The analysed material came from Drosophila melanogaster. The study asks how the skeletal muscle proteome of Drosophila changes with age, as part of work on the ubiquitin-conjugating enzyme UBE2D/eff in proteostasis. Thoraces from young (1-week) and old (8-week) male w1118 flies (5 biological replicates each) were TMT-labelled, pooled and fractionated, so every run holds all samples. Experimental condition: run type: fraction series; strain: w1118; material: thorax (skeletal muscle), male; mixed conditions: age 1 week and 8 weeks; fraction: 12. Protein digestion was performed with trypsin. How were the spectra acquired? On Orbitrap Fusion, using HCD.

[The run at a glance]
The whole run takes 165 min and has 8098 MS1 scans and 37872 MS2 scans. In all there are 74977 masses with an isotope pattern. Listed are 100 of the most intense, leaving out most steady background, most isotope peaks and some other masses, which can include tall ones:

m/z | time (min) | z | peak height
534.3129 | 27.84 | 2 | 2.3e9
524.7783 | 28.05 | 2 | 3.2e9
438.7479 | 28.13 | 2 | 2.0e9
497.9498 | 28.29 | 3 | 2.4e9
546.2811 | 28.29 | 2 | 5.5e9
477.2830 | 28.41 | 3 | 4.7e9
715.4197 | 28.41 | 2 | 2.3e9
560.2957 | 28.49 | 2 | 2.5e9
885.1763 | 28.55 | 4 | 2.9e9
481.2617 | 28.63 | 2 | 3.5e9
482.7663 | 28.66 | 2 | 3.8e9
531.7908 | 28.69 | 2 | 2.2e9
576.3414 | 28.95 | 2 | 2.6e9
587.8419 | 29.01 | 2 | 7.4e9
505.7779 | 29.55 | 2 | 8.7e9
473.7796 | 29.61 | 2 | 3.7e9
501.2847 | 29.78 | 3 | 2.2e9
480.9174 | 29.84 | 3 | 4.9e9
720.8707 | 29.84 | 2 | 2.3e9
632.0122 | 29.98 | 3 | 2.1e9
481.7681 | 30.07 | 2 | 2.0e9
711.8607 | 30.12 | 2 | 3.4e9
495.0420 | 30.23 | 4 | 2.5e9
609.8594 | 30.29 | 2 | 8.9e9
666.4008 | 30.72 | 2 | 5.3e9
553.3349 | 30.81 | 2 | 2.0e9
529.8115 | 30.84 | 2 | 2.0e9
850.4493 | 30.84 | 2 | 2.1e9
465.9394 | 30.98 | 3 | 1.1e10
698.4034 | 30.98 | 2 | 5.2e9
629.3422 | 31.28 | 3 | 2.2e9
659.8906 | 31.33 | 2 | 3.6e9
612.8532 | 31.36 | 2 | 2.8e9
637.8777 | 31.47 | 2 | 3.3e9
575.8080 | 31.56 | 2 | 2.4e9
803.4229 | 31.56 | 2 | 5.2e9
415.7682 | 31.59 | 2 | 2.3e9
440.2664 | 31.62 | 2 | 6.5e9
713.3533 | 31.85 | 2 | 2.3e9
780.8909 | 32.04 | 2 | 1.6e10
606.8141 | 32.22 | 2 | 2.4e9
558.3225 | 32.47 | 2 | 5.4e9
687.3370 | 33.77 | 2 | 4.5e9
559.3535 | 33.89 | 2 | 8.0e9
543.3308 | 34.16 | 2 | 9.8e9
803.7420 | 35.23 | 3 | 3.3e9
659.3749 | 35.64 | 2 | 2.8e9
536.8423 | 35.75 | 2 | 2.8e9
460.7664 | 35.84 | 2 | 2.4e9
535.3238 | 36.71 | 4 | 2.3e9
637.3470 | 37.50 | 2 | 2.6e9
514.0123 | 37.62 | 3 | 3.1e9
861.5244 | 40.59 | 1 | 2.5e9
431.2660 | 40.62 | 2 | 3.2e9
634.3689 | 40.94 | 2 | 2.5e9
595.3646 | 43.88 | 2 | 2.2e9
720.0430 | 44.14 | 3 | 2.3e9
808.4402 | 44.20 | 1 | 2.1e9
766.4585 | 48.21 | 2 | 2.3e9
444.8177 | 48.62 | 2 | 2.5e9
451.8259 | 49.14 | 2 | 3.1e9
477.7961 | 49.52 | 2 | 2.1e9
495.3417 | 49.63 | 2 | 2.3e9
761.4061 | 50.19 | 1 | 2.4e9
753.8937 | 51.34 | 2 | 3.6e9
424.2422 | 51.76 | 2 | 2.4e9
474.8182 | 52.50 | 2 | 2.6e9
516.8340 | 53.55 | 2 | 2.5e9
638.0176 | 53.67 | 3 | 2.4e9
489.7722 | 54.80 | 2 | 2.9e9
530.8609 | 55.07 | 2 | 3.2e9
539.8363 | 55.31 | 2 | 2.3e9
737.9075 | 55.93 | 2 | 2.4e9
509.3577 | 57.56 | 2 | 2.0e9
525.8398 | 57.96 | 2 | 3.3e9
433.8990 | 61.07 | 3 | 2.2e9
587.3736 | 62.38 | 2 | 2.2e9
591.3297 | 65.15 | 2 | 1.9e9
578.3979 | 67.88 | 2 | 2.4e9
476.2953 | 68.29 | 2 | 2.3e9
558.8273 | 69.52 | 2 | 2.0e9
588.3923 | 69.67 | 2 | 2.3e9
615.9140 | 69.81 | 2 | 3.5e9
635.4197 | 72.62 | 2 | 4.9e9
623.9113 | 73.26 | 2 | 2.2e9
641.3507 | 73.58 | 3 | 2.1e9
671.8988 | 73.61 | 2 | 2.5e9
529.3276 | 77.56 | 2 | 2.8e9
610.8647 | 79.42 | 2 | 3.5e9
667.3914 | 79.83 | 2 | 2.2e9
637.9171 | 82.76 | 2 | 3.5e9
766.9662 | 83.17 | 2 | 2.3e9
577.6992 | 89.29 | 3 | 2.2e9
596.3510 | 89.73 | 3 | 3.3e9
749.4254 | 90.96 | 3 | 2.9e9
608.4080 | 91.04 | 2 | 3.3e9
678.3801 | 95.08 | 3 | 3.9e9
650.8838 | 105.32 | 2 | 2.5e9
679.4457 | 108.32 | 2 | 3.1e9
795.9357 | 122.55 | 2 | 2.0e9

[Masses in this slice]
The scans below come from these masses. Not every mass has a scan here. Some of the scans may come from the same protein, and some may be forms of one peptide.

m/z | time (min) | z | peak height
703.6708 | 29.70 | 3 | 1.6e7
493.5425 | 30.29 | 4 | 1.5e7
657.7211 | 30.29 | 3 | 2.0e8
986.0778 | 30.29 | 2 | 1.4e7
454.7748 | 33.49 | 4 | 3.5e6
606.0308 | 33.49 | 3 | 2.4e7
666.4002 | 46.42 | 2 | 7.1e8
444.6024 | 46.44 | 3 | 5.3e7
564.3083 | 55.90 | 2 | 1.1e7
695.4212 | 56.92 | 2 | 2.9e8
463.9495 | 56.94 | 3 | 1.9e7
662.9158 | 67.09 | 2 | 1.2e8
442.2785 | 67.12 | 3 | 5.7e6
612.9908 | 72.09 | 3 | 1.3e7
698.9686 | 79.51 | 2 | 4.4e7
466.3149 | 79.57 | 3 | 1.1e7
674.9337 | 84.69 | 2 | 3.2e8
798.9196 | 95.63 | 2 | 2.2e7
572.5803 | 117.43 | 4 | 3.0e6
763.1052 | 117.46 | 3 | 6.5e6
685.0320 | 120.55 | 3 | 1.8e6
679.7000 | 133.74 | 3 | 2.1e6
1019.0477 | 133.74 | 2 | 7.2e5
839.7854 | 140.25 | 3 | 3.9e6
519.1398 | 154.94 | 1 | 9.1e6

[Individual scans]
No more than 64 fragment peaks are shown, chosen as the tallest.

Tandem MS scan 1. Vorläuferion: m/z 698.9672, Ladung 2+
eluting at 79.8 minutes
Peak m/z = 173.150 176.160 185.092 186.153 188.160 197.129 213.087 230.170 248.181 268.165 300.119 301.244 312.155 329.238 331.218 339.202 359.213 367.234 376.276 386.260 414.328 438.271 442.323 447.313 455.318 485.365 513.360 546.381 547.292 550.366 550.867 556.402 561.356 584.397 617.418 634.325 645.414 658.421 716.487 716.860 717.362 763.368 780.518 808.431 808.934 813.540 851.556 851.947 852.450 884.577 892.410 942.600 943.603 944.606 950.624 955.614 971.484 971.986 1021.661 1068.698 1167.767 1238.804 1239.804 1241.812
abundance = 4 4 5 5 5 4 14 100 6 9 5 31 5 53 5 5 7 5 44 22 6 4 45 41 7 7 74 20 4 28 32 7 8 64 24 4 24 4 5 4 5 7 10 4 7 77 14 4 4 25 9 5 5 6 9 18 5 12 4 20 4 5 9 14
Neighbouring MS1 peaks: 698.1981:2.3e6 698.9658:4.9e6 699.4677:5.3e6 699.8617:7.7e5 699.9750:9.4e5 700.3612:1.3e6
Hits:
1) (tmt)-VLAAPVAVAK(tmt) | very high
From: IP07124p (CG15008, Q4V5H9)
Peak identities: 376.276 -> y1; 447.313 -> y2; 546.381 -> y3; 617.418 -> y4; 716.487 -> y5; 813.540 -> y6; 884.577 -> y7; 955.614 -> y8; 1068.698 -> y9; 329.238 -> b1; 442.323 -> b2; 513.360 -> b3; 584.397 -> b4; 780.518 -> b6; 851.556 -> b7; 950.624 -> b8; 1021.661 -> b9; 301.244 -> a1; 414.328 -> a2; 485.365 -> a3; 556.402 -> a4; 197.129 -> PV internal; 268.165 -> APV internal; 339.202 -> AAPV internal; 367.234 -> PVAV internal; 438.271 -> PVAVA internal; 230.170 -> tag ion

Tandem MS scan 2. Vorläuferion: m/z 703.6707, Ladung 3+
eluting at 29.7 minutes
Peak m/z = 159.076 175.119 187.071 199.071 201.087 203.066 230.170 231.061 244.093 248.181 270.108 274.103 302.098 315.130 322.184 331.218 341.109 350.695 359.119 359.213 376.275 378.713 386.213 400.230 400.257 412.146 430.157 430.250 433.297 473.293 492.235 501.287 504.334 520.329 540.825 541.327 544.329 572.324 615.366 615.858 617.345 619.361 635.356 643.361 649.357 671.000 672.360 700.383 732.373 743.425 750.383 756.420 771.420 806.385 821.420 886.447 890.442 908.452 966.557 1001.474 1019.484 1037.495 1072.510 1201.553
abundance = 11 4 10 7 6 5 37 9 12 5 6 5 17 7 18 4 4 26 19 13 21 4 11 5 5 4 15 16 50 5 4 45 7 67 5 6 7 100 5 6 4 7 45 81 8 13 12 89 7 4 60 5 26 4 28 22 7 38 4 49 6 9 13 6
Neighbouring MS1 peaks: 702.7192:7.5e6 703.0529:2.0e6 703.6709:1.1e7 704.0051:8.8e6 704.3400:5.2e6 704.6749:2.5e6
Hits:
1) (tmt)-EAAAAGADDAESADDSGK(tmt) | very high
From: GH23746p (CG7656, Q6AWG5)
Peak identities: 376.275 -> y1; 433.297 -> y2; 520.329 -> y3; 635.356 -> y4; 750.383 -> y5; 821.420 -> y6; 908.452 -> y7; 1037.495 -> y8; 359.213 -> b1; 430.250 -> b2; 501.287 -> b3; 572.324 -> b4; 643.361 -> b5; 700.383 -> b6; 771.420 -> b7; 886.447 -> b8; 1001.474 -> b9; 1072.510 -> b10; 1201.553 -> b11; 617.345 -> y4-18; 732.373 -> y5-18; 890.442 -> y7-18; 1019.484 -> y8-18; 331.218 -> a1; 473.293 -> a3; 544.329 -> a4; 615.366 -> a5; 743.425 -> a7; 159.076 -> SA internal; 187.071 -> AD internal; 201.087 -> AE internal; 203.066 -> DS internal; 231.061 -> DD internal; 244.093 -> GAD internal; 274.103 -> SAD internal; 302.098 -> ADD internal; 315.130 -> AGAD internal; 359.119 -> GADD internal; 230.170 -> tag ion

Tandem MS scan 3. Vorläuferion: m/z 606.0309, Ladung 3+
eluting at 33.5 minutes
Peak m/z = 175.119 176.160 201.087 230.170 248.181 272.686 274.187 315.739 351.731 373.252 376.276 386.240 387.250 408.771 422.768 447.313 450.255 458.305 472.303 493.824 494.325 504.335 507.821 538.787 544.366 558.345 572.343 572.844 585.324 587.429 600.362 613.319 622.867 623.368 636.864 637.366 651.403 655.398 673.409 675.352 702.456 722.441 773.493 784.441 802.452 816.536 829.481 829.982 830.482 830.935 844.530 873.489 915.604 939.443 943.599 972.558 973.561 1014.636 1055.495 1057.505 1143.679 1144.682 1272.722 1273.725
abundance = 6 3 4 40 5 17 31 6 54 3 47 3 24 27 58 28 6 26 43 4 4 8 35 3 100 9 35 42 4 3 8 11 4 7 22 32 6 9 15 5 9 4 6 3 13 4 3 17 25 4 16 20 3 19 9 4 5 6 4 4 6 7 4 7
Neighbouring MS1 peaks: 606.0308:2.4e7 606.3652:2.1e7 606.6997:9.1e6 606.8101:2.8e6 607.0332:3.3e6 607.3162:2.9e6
Hits:
1) (tmt)-K(tmt)DAAVAEEPAK(tmt) | very high
From: Protein bangles and beads (bnb, P29746)
Peak identities: 376.276 -> y1; 447.313 -> y2; 544.366 -> y3; 272.686 -> y3^2; 673.409 -> y4; 802.452 -> y5; 873.489 -> y6; 972.558 -> y7; 587.429 -> b1; 702.456 -> b2; 351.731 -> b2^2; 773.493 -> b3; 387.250 -> b3^2; 844.530 -> b4; 422.768 -> b4^2; 943.599 -> b5; 472.303 -> b5^2; 1014.636 -> b6; 507.821 -> b6^2; 1143.679 -> b7; 572.343 -> b7^2; 1272.722 -> b8; 636.864 -> b8^2; 655.398 -> y4-18; 784.441 -> y5-18; 816.536 -> a4; 915.604 -> a5; 201.087 -> AE internal; 230.170 -> tag ion; 572.844 -> b7^2 isotope; 637.366 -> b8^2 isotope; 973.561 -> y7 isotope; 1144.682 -> b7 isotope

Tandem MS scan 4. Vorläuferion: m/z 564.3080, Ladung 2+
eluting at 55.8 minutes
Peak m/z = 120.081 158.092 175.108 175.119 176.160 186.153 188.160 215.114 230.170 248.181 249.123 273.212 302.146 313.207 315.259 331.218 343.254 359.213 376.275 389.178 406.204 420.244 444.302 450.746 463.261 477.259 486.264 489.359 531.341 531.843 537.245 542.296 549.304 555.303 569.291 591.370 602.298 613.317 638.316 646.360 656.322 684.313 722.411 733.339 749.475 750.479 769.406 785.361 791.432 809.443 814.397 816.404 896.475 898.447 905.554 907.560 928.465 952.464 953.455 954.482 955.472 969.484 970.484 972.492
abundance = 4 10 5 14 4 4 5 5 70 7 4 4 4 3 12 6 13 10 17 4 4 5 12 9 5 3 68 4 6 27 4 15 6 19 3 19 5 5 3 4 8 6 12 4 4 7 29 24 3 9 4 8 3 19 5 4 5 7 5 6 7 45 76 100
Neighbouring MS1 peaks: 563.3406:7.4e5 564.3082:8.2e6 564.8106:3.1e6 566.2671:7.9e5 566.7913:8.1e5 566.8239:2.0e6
Hits:
1) (tmt)-ITFMSSGR | very high
From: Putative tRNA pseudouridine synthase Pus10 (Pus10, Q9VPK7)
Peak identities: 175.119 -> y1; 406.204 -> y4; 537.245 -> y5; 684.313 -> y6; 785.361 -> y7; 343.254 -> b1; 444.302 -> b2; 591.370 -> b3; 722.411 -> b4; 809.443 -> b5; 896.475 -> b6; 158.092 -> y1-17; 215.114 -> y2-17; 302.146 -> y3-17; 389.178 -> y4-17; 791.432 -> b5-18; 315.259 -> a1; 555.303 -> p-18^2; 120.081 -> Imm-F; 230.170 -> tag ion

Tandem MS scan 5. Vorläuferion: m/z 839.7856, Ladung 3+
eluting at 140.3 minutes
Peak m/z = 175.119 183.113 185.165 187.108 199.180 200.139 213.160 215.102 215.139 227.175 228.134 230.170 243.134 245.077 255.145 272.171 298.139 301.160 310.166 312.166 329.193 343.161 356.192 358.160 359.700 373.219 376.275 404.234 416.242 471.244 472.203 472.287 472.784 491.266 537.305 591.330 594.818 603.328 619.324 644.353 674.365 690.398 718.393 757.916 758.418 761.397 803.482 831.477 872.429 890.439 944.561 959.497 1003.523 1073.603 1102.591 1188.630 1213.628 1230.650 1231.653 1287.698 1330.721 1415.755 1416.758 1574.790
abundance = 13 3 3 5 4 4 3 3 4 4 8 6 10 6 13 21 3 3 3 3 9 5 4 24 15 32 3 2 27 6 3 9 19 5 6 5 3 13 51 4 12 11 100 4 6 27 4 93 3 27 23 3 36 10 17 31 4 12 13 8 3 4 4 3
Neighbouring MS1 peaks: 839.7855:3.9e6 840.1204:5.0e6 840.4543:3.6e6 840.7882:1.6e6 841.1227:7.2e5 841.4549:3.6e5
Hits:
1) (tmt)-SSSQVIIEDVQVLESAMVTPR | very high
From: Zinc finger protein pita (pita, Q95RQ8)
Peak identities: 175.119 -> y1; 272.171 -> y2; 373.219 -> y3; 472.287 -> y4; 603.328 -> y5; 674.365 -> y6; 761.397 -> y7; 890.439 -> y8; 1003.523 -> y9; 1102.591 -> y10; 1230.650 -> y11; 404.234 -> b2; 491.266 -> b3; 619.324 -> b4; 718.393 -> b5; 831.477 -> b6; 944.561 -> b7; 1073.603 -> b8; 1188.630 -> b9; 1287.698 -> b10; 1415.755 -> b11; 255.145 -> y2-17; 356.192 -> y3-17; 228.134 -> y4-17^2; 872.429 -> y8-18; 1213.628 -> y11-17; 591.330 -> a4; 690.398 -> a5; 803.482 -> a6; 185.165 -> VI-28 internal; 187.108 -> DV-28 internal; 199.180 -> II-28 internal; 213.160 -> VI internal; 215.102 -> DV internal; 215.139 -> IE-28 internal; 227.175 -> II internal; 243.134 -> IE internal; 245.077 -> ED internal; 343.161 -> DVQ internal; 358.160 -> IED internal; 471.244 -> IIED internal; 472.203 -> EDVQ internal; 230.170 -> tag ion; 1231.653 -> y11 isotope; 1416.758 -> b11 isotope

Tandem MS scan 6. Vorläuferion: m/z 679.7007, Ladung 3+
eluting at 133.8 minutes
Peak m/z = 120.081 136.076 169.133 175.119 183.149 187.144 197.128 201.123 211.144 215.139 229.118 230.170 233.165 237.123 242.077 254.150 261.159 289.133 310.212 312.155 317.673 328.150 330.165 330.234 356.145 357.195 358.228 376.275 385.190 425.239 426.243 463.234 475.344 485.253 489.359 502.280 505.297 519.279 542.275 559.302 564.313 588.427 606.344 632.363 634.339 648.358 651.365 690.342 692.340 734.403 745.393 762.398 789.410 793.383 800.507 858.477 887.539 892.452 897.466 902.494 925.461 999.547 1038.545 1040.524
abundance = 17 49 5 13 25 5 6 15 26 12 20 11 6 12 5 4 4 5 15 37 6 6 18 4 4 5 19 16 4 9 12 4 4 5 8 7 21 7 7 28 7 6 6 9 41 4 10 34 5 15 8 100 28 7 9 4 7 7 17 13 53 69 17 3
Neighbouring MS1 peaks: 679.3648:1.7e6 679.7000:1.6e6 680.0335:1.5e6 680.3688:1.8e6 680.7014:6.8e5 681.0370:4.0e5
Hits:
1) (tmt)-QFEQYLPLVMGPVMR | very high
From: FI07923p (Karybeta3, Q9VN44)
Peak identities: 175.119 -> y1; 502.280 -> y4; 559.302 -> y5; 690.342 -> y6; 789.410 -> y7; 902.494 -> y8; 999.547 -> y9; 358.228 -> b1; 505.297 -> b2; 634.339 -> b3; 762.398 -> b4; 925.461 -> b5; 1038.545 -> b6; 289.133 -> y2-17; 485.253 -> y4-17; 542.275 -> y5-17; 330.234 -> a1; 606.344 -> a3; 734.403 -> a4; 897.466 -> a5; 169.133 -> PV-28 internal; 183.149 -> LP-28 internal; 197.128 -> PV internal; 211.144 -> LP internal; 254.150 -> GPV internal; 310.212 -> PLV internal; 385.190 -> VMGP internal; 120.081 -> Imm-F; 136.076 -> Imm-Y; 230.170 -> tag ion

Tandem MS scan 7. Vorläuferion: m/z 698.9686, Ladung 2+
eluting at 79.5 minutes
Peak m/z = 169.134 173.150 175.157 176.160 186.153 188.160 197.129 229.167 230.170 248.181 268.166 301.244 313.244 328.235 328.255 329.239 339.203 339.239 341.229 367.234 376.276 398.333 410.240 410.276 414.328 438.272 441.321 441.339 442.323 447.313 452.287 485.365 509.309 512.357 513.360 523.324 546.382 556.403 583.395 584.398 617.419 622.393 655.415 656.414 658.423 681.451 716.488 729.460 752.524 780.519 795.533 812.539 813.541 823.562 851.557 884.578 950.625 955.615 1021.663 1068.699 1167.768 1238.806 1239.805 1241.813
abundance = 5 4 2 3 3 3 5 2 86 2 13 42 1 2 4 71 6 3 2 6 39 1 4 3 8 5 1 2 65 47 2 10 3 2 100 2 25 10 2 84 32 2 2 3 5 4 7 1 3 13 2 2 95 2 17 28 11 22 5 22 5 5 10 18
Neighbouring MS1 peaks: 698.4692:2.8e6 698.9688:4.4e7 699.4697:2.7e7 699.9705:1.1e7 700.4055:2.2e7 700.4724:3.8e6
Same precursor as scan 1 and at about the same time. Recurring here: that scan's y2, y3, y4, y5, y6, y7, y8 and y9.
Hits:
1) (tmt)-VLAAPVAVAK(tmt) | very high
From: IP07124p (CG15008, Q4V5H9)
Peak identities: 376.276 -> y1; 447.313 -> y2; 546.382 -> y3; 617.419 -> y4; 716.488 -> y5; 813.541 -> y6; 884.578 -> y7; 955.615 -> y8; 1068.699 -> y9; 329.239 -> b1; 442.323 -> b2; 513.360 -> b3; 584.398 -> b4; 681.451 -> b5; 780.519 -> b6; 851.557 -> b7; 950.625 -> b8; 1021.663 -> b9; 301.244 -> a1; 414.328 -> a2; 485.365 -> a3; 556.403 -> a4; 752.524 -> a6; 823.562 -> a7; 169.134 -> PV-28 internal; 197.129 -> PV internal; 268.166 -> APV internal; 339.203 -> AAPV internal; 367.234 -> PVAV internal; 438.272 -> PVAVA internal; 230.170 -> tag ion

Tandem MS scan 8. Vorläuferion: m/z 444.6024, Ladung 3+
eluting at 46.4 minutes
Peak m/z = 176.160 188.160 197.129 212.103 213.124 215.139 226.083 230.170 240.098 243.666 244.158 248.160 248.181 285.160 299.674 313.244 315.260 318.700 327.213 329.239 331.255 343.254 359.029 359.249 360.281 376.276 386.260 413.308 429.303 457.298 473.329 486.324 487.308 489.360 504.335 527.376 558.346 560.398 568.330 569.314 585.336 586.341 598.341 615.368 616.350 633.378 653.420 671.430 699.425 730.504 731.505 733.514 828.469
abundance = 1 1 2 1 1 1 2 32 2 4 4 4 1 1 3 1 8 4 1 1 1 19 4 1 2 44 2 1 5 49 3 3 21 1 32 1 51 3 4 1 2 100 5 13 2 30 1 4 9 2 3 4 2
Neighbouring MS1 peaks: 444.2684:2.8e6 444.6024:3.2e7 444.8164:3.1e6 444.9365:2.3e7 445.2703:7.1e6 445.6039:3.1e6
Hits:
1) (tmt)-INEIEQK(tmt) | very high
From: Protein bangles and beads (bnb, P29746)
Peak identities: 376.276 -> y1; 504.335 -> y2; 633.378 -> y3; 343.254 -> b1; 457.298 -> b2; 586.341 -> b3; 699.425 -> b4; 828.469 -> b5; 359.249 -> y1-17; 486.324 -> y2-18; 487.308 -> y2-17; 244.158 -> y2-17^2; 615.368 -> y3-18; 616.350 -> y3-17; 568.330 -> b3-18; 569.314 -> b3-17; 315.260 -> a1; 429.303 -> a2; 558.346 -> a3; 671.430 -> a4; 230.170 -> tag ion

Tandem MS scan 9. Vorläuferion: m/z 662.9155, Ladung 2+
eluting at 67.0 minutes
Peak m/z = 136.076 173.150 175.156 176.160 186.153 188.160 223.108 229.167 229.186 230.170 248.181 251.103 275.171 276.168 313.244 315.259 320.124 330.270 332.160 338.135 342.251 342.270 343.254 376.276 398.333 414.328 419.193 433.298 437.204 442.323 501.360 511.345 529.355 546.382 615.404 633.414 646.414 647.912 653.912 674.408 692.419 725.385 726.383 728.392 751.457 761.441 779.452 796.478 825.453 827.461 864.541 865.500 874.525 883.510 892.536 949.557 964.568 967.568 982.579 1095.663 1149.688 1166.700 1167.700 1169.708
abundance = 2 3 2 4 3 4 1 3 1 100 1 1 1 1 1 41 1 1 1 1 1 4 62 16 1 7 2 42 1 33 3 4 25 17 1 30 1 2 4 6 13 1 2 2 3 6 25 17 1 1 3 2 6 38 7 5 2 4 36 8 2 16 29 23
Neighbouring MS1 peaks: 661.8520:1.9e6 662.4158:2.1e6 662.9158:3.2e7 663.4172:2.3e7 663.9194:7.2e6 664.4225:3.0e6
Hits:
1) (tmt)-IVSYSIGK(tmt) | very high
From: F-actin-capping protein subunit alpha (cpa, Q9W2N0)
Peak identities: 376.276 -> y1; 433.298 -> y2; 546.382 -> y3; 633.414 -> y4; 796.478 -> y5; 883.510 -> y6; 982.579 -> y7; 343.254 -> b1; 442.323 -> b2; 529.355 -> b3; 692.419 -> b4; 779.452 -> b5; 892.536 -> b6; 949.557 -> b7; 615.404 -> y4-18; 865.500 -> y6-18; 964.568 -> y7-18; 511.345 -> b3-18; 674.408 -> b4-18; 761.441 -> b5-18; 874.525 -> b6-18; 315.259 -> a1; 414.328 -> a2; 501.360 -> a3; 751.457 -> a5; 864.541 -> a6; 653.912 -> p-18^2; 223.108 -> SY-28 internal; 251.103 -> SY internal; 320.124 -> SYS-18 internal; 338.135 -> SYS internal; 437.204 -> VSYS internal; 136.076 -> Imm-Y; 230.170 -> tag ion

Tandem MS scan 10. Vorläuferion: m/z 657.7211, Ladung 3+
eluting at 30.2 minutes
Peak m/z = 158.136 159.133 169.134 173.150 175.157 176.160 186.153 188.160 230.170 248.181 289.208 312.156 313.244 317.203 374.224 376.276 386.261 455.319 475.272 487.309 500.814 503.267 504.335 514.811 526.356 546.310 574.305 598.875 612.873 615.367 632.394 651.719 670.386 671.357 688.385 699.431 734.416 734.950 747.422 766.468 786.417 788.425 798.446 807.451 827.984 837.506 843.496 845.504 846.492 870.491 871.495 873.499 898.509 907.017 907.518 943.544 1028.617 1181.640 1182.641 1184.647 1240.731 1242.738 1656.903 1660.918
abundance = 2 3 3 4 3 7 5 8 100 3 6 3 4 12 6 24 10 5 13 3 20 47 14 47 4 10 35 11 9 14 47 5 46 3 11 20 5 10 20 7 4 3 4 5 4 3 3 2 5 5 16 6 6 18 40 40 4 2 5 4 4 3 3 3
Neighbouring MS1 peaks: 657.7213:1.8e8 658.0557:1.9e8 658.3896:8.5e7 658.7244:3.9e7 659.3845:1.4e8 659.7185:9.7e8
Hits:
1) (tmt)-SGEAPK(tmt)PVDQQK(tmt) | very high
From: Protein bangles and beads (bnb, P29746)
Peak identities: 376.276 -> y1; 504.335 -> y2; 632.394 -> y3; 747.422 -> y4; 846.492 -> y5; 943.544 -> y6; 699.431 -> y8^2; 734.950 -> y9^2; 827.984 -> y11^2; 317.203 -> b1; 374.224 -> b2; 503.267 -> b3; 574.305 -> b4; 671.357 -> b5; 1028.617 -> b6; 514.811 -> b6^2; 612.873 -> b8^2; 670.386 -> b9^2; 734.416 -> b10^2; 798.446 -> b11^2; 487.309 -> y2-17; 615.367 -> y3-17; 289.208 -> a1; 475.272 -> a3; 546.310 -> a4; 651.719 -> p-18^3; 312.156 -> PVD internal; 455.319 -> PK(tmt) internal; 526.356 -> APK(tmt) internal; 766.468 -> PK(tmt)PVD internal; 230.170 -> tag ion

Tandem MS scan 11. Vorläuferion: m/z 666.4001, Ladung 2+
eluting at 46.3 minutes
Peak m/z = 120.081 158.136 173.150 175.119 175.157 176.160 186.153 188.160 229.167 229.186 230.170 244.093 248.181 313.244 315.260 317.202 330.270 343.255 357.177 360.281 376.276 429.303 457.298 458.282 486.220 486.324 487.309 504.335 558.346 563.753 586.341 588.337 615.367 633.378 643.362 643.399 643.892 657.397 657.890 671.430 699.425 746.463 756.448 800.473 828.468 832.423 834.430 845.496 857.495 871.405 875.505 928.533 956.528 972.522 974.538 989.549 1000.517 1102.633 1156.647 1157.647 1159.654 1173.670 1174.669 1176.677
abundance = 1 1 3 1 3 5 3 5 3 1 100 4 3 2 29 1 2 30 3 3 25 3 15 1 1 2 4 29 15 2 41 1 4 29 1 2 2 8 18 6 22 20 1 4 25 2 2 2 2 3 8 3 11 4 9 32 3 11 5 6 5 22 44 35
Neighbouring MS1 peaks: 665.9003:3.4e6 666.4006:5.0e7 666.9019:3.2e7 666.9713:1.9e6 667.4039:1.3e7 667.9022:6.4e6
Same neutral mass as scan 8, in a different charge state and at about the same time. The peaks in common include that scan's b1, b2, b3, b4, b5, y1, y2 and y3.
Hits:
1) (tmt)-INEIEQK(tmt) | very high
From: Protein bangles and beads (bnb, P29746)
Peak identities: 376.276 -> y1; 504.335 -> y2; 633.378 -> y3; 746.463 -> y4; 875.505 -> y5; 989.549 -> y6; 343.255 -> b1; 457.298 -> b2; 586.341 -> b3; 699.425 -> b4; 828.468 -> b5; 956.528 -> b6; 486.324 -> y2-18; 487.309 -> y2-17; 615.367 -> y3-18; 857.495 -> y5-18; 972.522 -> y6-17; 315.260 -> a1; 429.303 -> a2; 558.346 -> a3; 671.430 -> a4; 800.473 -> a5; 928.533 -> a6; 657.397 -> p-18^2; 657.890 -> p-17^2; 244.093 -> NE internal; 357.177 -> NEI internal; 486.220 -> NEIE internal; 230.170 -> tag ion

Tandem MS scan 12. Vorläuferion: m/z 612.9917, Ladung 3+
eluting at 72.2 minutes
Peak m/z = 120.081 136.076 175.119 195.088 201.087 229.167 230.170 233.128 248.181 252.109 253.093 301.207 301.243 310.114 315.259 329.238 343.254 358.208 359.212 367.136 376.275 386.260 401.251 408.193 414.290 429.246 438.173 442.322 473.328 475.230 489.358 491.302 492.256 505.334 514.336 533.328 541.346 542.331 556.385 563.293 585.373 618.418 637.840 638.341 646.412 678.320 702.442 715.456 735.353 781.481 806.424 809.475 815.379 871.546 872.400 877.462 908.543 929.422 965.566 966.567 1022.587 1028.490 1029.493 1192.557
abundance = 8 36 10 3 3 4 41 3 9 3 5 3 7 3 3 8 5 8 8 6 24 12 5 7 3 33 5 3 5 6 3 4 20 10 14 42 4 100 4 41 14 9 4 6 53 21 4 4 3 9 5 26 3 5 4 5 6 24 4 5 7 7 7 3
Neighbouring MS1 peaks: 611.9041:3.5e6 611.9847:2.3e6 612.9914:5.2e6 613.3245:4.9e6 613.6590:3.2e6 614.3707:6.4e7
Hits:
1) (tmt)-VGFLYVGGHDAPYGR | very high
From: mRNA-capping enzyme (mRNA-cap, Q9VY44)
Peak identities: 175.119 -> y1; 492.256 -> y4; 563.293 -> y5; 678.320 -> y6; 815.379 -> y7; 408.193 -> y7^2; 872.400 -> y8; 929.422 -> y9; 1028.490 -> y10; 329.238 -> b1; 386.260 -> b2; 533.328 -> b3; 646.412 -> b4; 809.475 -> b5; 908.543 -> b6; 965.566 -> b7; 1022.587 -> b8; 637.840 -> b10^2; 475.230 -> y4-17; 301.243 -> a1; 505.334 -> a3; 618.418 -> a4; 781.481 -> a5; 195.088 -> GH internal; 252.109 -> GGH internal; 253.093 -> HD internal; 310.114 -> GHD internal; 367.136 -> GGHD internal; 120.081 -> Imm-F; 136.076 -> Imm-Y; 230.170 -> tag ion; 638.341 -> b10^2 isotope; 966.567 -> b7 isotope; 1029.493 -> y10 isotope

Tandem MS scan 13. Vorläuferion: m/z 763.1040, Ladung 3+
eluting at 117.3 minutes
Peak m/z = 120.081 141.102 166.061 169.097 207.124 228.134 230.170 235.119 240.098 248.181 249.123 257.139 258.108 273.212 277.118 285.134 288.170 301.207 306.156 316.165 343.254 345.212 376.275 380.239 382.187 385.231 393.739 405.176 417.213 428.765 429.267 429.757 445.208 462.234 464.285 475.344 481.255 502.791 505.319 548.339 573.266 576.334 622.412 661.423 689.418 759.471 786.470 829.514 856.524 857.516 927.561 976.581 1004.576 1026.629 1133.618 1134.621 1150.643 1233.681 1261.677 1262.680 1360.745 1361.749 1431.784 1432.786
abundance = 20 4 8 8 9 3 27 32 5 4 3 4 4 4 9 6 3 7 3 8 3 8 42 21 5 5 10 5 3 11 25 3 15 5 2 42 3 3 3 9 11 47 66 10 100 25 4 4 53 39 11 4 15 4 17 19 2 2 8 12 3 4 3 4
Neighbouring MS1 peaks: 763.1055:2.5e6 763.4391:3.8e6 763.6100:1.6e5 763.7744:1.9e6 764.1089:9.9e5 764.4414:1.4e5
Hits:
1) (tmt)-AQFLPAFEQVAPHFVK(tmt) | very high
From: FI07923p (Karybeta3, Q9VN44)
Peak identities: 376.275 -> y1; 475.344 -> y2; 622.412 -> y3; 759.471 -> y4; 380.239 -> y4^2; 856.524 -> y5; 428.765 -> y5^2; 927.561 -> y6; 464.285 -> y6^2; 1026.629 -> y7; 301.207 -> b1; 429.267 -> b2; 576.334 -> b3; 689.418 -> b4; 786.470 -> b5; 857.516 -> b6; 1004.576 -> b7; 1133.618 -> b8; 1261.677 -> b9; 1360.745 -> b10; 1431.784 -> b11; 273.212 -> a1; 548.339 -> a3; 661.423 -> a4; 829.514 -> a6; 976.581 -> a7; 1233.681 -> a9; 141.102 -> PA-28 internal; 169.097 -> PA internal; 207.124 -> PH-28 internal; 228.134 -> QV internal; 235.119 -> PH internal; 240.098 -> EQ-18 internal; 249.123 -> FE-28 internal; 257.139 -> HF-28 internal; 258.108 -> EQ internal; 277.118 -> FE internal; 285.134 -> HF internal; 306.156 -> APH internal; 316.165 -> PAF internal; 382.187 -> PHF internal; 405.176 -> FEQ internal; 445.208 -> PAFE internal; 481.255 -> PHFV internal; 573.266 -> PAFEQ internal; 120.081 -> Imm-F; 230.170 -> tag ion; 1134.621 -> b8 isotope; 1262.680 -> b9 isotope; 1361.749 -> b10 isotope; 1432.786 -> b11 isotope

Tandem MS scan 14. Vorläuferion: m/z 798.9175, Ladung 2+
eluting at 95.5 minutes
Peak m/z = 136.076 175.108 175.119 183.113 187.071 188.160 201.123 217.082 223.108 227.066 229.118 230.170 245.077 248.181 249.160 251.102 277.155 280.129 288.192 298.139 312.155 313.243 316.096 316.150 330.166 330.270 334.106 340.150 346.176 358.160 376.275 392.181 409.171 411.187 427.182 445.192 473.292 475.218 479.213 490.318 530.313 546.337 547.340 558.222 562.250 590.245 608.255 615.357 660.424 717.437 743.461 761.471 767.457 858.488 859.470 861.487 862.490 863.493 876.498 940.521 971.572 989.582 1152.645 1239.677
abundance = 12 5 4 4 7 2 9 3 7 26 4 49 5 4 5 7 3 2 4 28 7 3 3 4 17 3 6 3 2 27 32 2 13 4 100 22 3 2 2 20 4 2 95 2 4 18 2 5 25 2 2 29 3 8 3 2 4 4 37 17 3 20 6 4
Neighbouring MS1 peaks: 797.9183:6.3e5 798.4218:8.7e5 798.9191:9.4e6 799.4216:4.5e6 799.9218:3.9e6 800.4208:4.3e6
Hits:
1) (ac)-SDLSYLDTLGNK(tmt) | very high
From: LEM domain-containing protein Bocksbeutel (bocks, Q709R6)
Peak identities: 376.275 -> y1; 490.318 -> y2; 547.340 -> y3; 660.424 -> y4; 761.471 -> y5; 876.498 -> y6; 989.582 -> y7; 1152.645 -> y8; 1239.677 -> y9; 245.077 -> b2; 358.160 -> b3; 445.192 -> b4; 608.255 -> b5; 473.292 -> y2-17; 530.313 -> y3-17; 743.461 -> y5-18; 858.488 -> y6-18; 859.470 -> y6-17; 971.572 -> y7-18; 227.066 -> b2-18; 340.150 -> b3-18; 427.182 -> b4-18; 590.245 -> b5-18; 217.082 -> a2; 330.166 -> a3; 183.113 -> LS-18 internal; 201.123 -> LS internal; 223.108 -> SY-28 internal; 229.118 -> DL internal; 249.160 -> YL-28 internal; 251.102 -> SY internal; 277.155 -> YL internal; 298.139 -> DLS-18 internal; 316.150 -> DLS internal; 392.181 -> YLD internal; 479.213 -> DLSY internal; 136.076 -> Imm-Y; 230.170 -> tag ion

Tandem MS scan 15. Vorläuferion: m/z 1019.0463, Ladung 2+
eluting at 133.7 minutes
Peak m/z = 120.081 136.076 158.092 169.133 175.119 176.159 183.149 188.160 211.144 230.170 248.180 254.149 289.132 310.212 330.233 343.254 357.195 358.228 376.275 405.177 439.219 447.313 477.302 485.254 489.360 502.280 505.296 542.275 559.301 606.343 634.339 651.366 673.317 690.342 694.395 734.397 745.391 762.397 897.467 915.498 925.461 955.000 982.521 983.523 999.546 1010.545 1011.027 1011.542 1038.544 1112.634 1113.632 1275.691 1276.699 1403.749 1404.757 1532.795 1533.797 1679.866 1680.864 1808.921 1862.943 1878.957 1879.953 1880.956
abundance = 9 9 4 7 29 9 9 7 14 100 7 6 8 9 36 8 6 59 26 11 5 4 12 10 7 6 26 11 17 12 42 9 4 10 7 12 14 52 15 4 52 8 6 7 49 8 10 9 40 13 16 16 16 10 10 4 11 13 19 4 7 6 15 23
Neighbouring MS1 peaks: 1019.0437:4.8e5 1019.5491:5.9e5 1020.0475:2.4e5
Same neutral mass as scan 6, at another charge and at about the same time. Shared peaks include that scan's b4, b5, b6, y1, y4, y5, y6 and y9.
Hits:
1) (tmt)-QFEQYLPLVMGPVMR | very high
From: FI07923p (Karybeta3, Q9VN44)
Peak identities: 175.119 -> y1; 502.280 -> y4; 559.301 -> y5; 690.342 -> y6; 999.546 -> y9; 1112.634 -> y10; 1275.691 -> y11; 1403.749 -> y12; 1532.795 -> y13; 1679.866 -> y14; 358.228 -> b1; 505.296 -> b2; 634.339 -> b3; 762.397 -> b4; 925.461 -> b5; 1038.544 -> b6; 158.092 -> y1-17; 289.132 -> y2-17; 485.254 -> y4-17; 542.275 -> y5-17; 673.317 -> y6-17; 982.521 -> y9-17; 330.233 -> a1; 477.302 -> a2; 606.343 -> a3; 734.397 -> a4; 897.467 -> a5; 1010.545 -> a6; 183.149 -> LP-28 internal; 211.144 -> LP internal; 254.149 -> GPV internal; 310.212 -> PLV internal; 405.177 -> FEQ internal; 120.081 -> Imm-F; 136.076 -> Imm-Y; 230.170 -> tag ion; 983.523 -> y9-17 isotope; 1011.542 -> a6 isotope; 1113.632 -> y10 isotope; 1276.699 -> y11 isotope; 1404.757 -> y12 isotope; 1680.864 -> y14 isotope

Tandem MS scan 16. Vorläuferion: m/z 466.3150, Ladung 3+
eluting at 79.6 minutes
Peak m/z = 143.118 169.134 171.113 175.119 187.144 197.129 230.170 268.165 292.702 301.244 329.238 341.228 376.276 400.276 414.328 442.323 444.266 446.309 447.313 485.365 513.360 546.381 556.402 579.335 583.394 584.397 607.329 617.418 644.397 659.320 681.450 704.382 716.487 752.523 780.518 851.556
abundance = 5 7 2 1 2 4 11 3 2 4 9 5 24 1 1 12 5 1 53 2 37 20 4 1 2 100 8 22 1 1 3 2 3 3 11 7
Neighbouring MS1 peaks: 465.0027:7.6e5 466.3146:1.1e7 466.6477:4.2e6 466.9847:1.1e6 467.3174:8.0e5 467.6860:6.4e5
Same neutral mass as scan 7, in a different charge state and at about the same time. Shared peaks include scan 7's b5, b6, b7, y1, y2, y3, y4 and y5.
Hits:
1) (tmt)-VLAAPVAVAK(tmt) | very high
From: IP07124p (CG15008, Q4V5H9)
Peak identities: 376.276 -> y1; 447.313 -> y2; 546.381 -> y3; 617.418 -> y4; 716.487 -> y5; 329.238 -> b1; 442.323 -> b2; 513.360 -> b3; 584.397 -> b4; 681.450 -> b5; 780.518 -> b6; 851.556 -> b7; 301.244 -> a1; 414.328 -> a2; 485.365 -> a3; 556.402 -> a4; 752.523 -> a6; 143.118 -> VA-28 internal; 169.134 -> PV-28 internal; 171.113 -> VA internal; 197.129 -> PV internal; 268.165 -> APV internal; 230.170 -> tag ion

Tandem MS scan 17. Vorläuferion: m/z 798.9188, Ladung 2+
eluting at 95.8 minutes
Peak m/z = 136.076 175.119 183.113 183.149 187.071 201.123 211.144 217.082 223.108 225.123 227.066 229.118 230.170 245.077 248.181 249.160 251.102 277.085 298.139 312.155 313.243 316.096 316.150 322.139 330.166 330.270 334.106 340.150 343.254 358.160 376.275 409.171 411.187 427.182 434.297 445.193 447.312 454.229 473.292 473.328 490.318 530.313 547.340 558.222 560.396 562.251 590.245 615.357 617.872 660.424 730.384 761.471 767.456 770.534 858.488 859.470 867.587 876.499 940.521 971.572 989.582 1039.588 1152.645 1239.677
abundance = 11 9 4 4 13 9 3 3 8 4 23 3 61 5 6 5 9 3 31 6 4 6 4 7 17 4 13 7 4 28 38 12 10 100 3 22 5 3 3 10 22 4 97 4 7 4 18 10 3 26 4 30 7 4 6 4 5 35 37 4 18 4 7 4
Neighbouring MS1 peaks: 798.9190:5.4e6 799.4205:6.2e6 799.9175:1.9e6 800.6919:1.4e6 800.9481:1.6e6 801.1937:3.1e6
The same precursor as scan 14 and at about the same time. The peaks in common include that scan's y2, y3, y4, y5, y6, y7, y8 and y9.
Hits:
1) (ac)-SDLSYLDTLGNK(tmt) | very high
From: LEM domain-containing protein Bocksbeutel (bocks, Q709R6)
Peak identities: 376.275 -> y1; 490.318 -> y2; 547.340 -> y3; 660.424 -> y4; 761.471 -> y5; 876.499 -> y6; 989.582 -> y7; 1152.645 -> y8; 1239.677 -> y9; 245.077 -> b2; 358.160 -> b3; 445.193 -> b4; 473.292 -> y2-17; 530.313 -> y3-17; 858.488 -> y6-18; 859.470 -> y6-17; 971.572 -> y7-18; 227.066 -> b2-18; 340.150 -> b3-18; 427.182 -> b4-18; 590.245 -> b5-18; 217.082 -> a2; 330.166 -> a3; 183.113 -> LS-18 internal; 201.123 -> LS internal; 223.108 -> SY-28 internal; 229.118 -> DL internal; 251.102 -> SY internal; 298.139 -> DLS-18 internal; 316.150 -> DLS internal; 136.076 -> Imm-Y; 230.170 -> tag ion

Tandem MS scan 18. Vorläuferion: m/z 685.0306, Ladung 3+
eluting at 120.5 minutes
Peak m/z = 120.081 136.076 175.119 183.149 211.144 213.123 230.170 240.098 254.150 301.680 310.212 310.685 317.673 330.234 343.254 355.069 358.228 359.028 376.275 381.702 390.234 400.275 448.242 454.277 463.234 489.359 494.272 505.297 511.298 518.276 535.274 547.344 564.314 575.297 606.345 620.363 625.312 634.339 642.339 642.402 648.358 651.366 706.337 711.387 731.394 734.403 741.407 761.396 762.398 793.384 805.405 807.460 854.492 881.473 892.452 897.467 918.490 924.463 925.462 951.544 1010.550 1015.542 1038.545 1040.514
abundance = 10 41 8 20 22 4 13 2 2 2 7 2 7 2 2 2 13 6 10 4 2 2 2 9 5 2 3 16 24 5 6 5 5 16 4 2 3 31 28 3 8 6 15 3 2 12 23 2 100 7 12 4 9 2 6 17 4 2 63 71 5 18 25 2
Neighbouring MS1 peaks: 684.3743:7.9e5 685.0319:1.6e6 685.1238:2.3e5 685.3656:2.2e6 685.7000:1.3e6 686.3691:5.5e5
Relative to scan 6, the neutral mass is about 15.99 Da heavier. Shared peaks include scan 6's b1, b2, b3, b4, b5, b6 and y1. Shifted by that mass: scan 6's y4 to 518.276, y5 to 575.297, y6 to 706.337, y7 to 805.405, y8 to 918.490.
Hits:
1) (tmt)-QFEQYLPLVMGPVM(ox)R | very high
From: FI07923p (Karybeta3, Q9VN44)
Peak identities: 175.119 -> y1; 518.276 -> y4; 575.297 -> y5; 706.337 -> y6; 805.405 -> y7; 918.490 -> y8; 1015.542 -> y9; 358.228 -> b1; 505.297 -> b2; 634.339 -> b3; 762.398 -> b4; 925.462 -> b5; 1038.545 -> b6; 454.277 -> y4-64; 511.298 -> y5-64; 642.339 -> y6-64; 741.407 -> y7-64; 854.492 -> y8-64; 951.544 -> y9-64; 330.234 -> a1; 606.345 -> a3; 734.403 -> a4; 897.467 -> a5; 1010.550 -> a6; 183.149 -> LP-28 internal; 211.144 -> LP internal; 254.150 -> GPV internal; 310.212 -> PLV internal; 120.081 -> Imm-F; 136.076 -> Imm-Y; 230.170 -> tag ion

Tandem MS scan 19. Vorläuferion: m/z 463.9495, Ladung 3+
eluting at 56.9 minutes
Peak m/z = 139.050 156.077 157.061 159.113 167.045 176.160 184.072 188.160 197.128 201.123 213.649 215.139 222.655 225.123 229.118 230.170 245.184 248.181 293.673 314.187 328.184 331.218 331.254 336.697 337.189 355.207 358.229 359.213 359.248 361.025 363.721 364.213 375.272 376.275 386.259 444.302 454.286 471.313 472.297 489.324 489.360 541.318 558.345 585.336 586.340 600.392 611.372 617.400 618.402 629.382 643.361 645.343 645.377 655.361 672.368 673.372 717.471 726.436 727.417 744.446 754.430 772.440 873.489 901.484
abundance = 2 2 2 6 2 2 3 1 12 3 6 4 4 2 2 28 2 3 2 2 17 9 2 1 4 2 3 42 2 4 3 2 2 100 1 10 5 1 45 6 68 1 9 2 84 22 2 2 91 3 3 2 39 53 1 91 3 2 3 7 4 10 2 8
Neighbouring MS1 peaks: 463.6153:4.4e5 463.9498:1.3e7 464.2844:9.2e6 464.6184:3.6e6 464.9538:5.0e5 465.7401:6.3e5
Hits:
1) (tmt)-EINSVELK(tmt) | very high
From: Protein bangles and beads (bnb, P29746)
Peak identities: 376.275 -> y1; 489.360 -> y2; 245.184 -> y2^2; 618.402 -> y3; 717.471 -> y4; 359.213 -> b1; 472.297 -> b2; 586.340 -> b3; 673.372 -> b4; 772.440 -> b5; 901.484 -> b6; 359.248 -> y1-17; 600.392 -> y3-18; 454.286 -> b2-18; 655.361 -> b4-18; 754.430 -> b5-18; 331.218 -> a1; 444.302 -> a2; 558.345 -> a3; 645.377 -> a4; 744.446 -> a5; 873.489 -> a6; 201.123 -> VE-28 internal; 229.118 -> VE internal; 230.170 -> tag ion

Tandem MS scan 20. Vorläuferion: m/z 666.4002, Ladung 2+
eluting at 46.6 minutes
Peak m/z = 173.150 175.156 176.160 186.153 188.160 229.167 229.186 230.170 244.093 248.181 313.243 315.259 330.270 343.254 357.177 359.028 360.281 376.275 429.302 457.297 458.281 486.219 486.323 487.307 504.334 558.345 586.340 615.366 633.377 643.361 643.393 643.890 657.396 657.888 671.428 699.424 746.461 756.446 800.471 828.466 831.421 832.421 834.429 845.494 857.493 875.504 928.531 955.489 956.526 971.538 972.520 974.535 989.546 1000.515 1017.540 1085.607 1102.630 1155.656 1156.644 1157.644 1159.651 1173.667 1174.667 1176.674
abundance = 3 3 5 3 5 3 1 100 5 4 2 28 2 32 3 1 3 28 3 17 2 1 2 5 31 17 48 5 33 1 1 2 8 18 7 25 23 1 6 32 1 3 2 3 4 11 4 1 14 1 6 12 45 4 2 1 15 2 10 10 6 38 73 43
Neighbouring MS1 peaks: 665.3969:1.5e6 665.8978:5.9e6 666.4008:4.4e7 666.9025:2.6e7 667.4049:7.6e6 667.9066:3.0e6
The same precursor as scan 11 and at about the same time. Shared peaks include scan 11's b5, b6, y1, y2, y3, y4, y5 and y6.
Hits:
1) (tmt)-INEIEQK(tmt) | very high
From: Protein bangles and beads (bnb, P29746)
Peak identities: 376.275 -> y1; 504.334 -> y2; 633.377 -> y3; 746.461 -> y4; 875.504 -> y5; 989.546 -> y6; 343.254 -> b1; 457.297 -> b2; 586.340 -> b3; 699.424 -> b4; 828.466 -> b5; 956.526 -> b6; 486.323 -> y2-18; 487.307 -> y2-17; 615.366 -> y3-18; 857.493 -> y5-18; 971.538 -> y6-18; 972.520 -> y6-17; 315.259 -> a1; 429.302 -> a2; 558.345 -> a3; 671.428 -> a4; 800.471 -> a5; 928.531 -> a6; 657.396 -> p-18^2; 657.888 -> p-17^2; 244.093 -> NE internal; 357.177 -> NEI internal; 486.219 -> NEIE internal; 230.170 -> tag ion

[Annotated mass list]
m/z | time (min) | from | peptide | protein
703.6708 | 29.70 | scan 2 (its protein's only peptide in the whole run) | (tmt)-EAAAAGADDAESADDSGK(tmt) | GH23746p (Q6AWG5) (rests on one peptide)
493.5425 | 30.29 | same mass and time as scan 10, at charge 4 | (tmt)-SGEAPK(tmt)PVDQQK(tmt) | bnb
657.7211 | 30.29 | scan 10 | (tmt)-SGEAPK(tmt)PVDQQK(tmt) | bnb
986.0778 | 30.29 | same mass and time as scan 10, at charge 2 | (tmt)-SGEAPK(tmt)PVDQQK(tmt) | bnb
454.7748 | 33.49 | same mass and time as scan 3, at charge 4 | (tmt)-K(tmt)DAAVAEEPAK(tmt) | bnb
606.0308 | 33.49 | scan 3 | (tmt)-K(tmt)DAAVAEEPAK(tmt) | bnb
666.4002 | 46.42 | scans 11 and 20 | (tmt)-INEIEQK(tmt) | bnb
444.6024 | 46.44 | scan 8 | (tmt)-INEIEQK(tmt) | bnb
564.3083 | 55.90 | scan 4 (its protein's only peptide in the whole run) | (tmt)-ITFMSSGR | Pus10 (rests on one peptide)
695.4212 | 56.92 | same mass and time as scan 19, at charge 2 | (tmt)-EINSVELK(tmt) | bnb
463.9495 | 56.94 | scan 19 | (tmt)-EINSVELK(tmt) | bnb
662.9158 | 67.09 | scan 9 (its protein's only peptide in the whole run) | (tmt)-IVSYSIGK(tmt) | cpa (rests on one peptide)
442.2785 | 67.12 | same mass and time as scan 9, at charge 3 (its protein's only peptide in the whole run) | (tmt)-IVSYSIGK(tmt) | cpa (rests on one peptide)
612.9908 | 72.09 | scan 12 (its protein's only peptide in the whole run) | (tmt)-VGFLYVGGHDAPYGR | mRNA-cap (rests on one peptide)
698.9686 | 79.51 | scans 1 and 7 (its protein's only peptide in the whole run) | (tmt)-VLAAPVAVAK(tmt) | IP07124p (Q4V5H9) (rests on one peptide)
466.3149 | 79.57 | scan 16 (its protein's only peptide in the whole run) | (tmt)-VLAAPVAVAK(tmt) | IP07124p (Q4V5H9) (rests on one peptide)
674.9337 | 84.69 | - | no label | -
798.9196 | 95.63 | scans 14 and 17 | (ac)-SDLSYLDTLGNK(tmt) | bocks
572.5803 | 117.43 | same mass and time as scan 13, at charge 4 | (tmt)-AQFLPAFEQVAPHFVK(tmt) | Karybeta3
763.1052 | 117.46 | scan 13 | (tmt)-AQFLPAFEQVAPHFVK(tmt) | Karybeta3
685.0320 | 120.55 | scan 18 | (tmt)-QFEQYLPLVMGPVM(ox)R | Karybeta3
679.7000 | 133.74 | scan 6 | (tmt)-QFEQYLPLVMGPVMR | Karybeta3
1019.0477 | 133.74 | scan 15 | (tmt)-QFEQYLPLVMGPVMR | Karybeta3
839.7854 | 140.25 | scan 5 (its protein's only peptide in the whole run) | (tmt)-SSSQVIIEDVQVLESAMVTPR | pita (rests on one peptide)
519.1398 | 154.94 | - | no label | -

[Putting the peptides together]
- Scans 3, 8, 10, 11, 19 and 20: 4 peptides of Protein bangles and beads (bnb, P29746). These scans cover residues 94-101, 220-226, 230-240 and 290-301 of its 442 residues.
- Scans 6, 13, 15 and 18: 2 peptides of FI07923p (Karybeta3, Q9VN44). These scans cover residues 619-633 and 856-871 of its 1105 residues.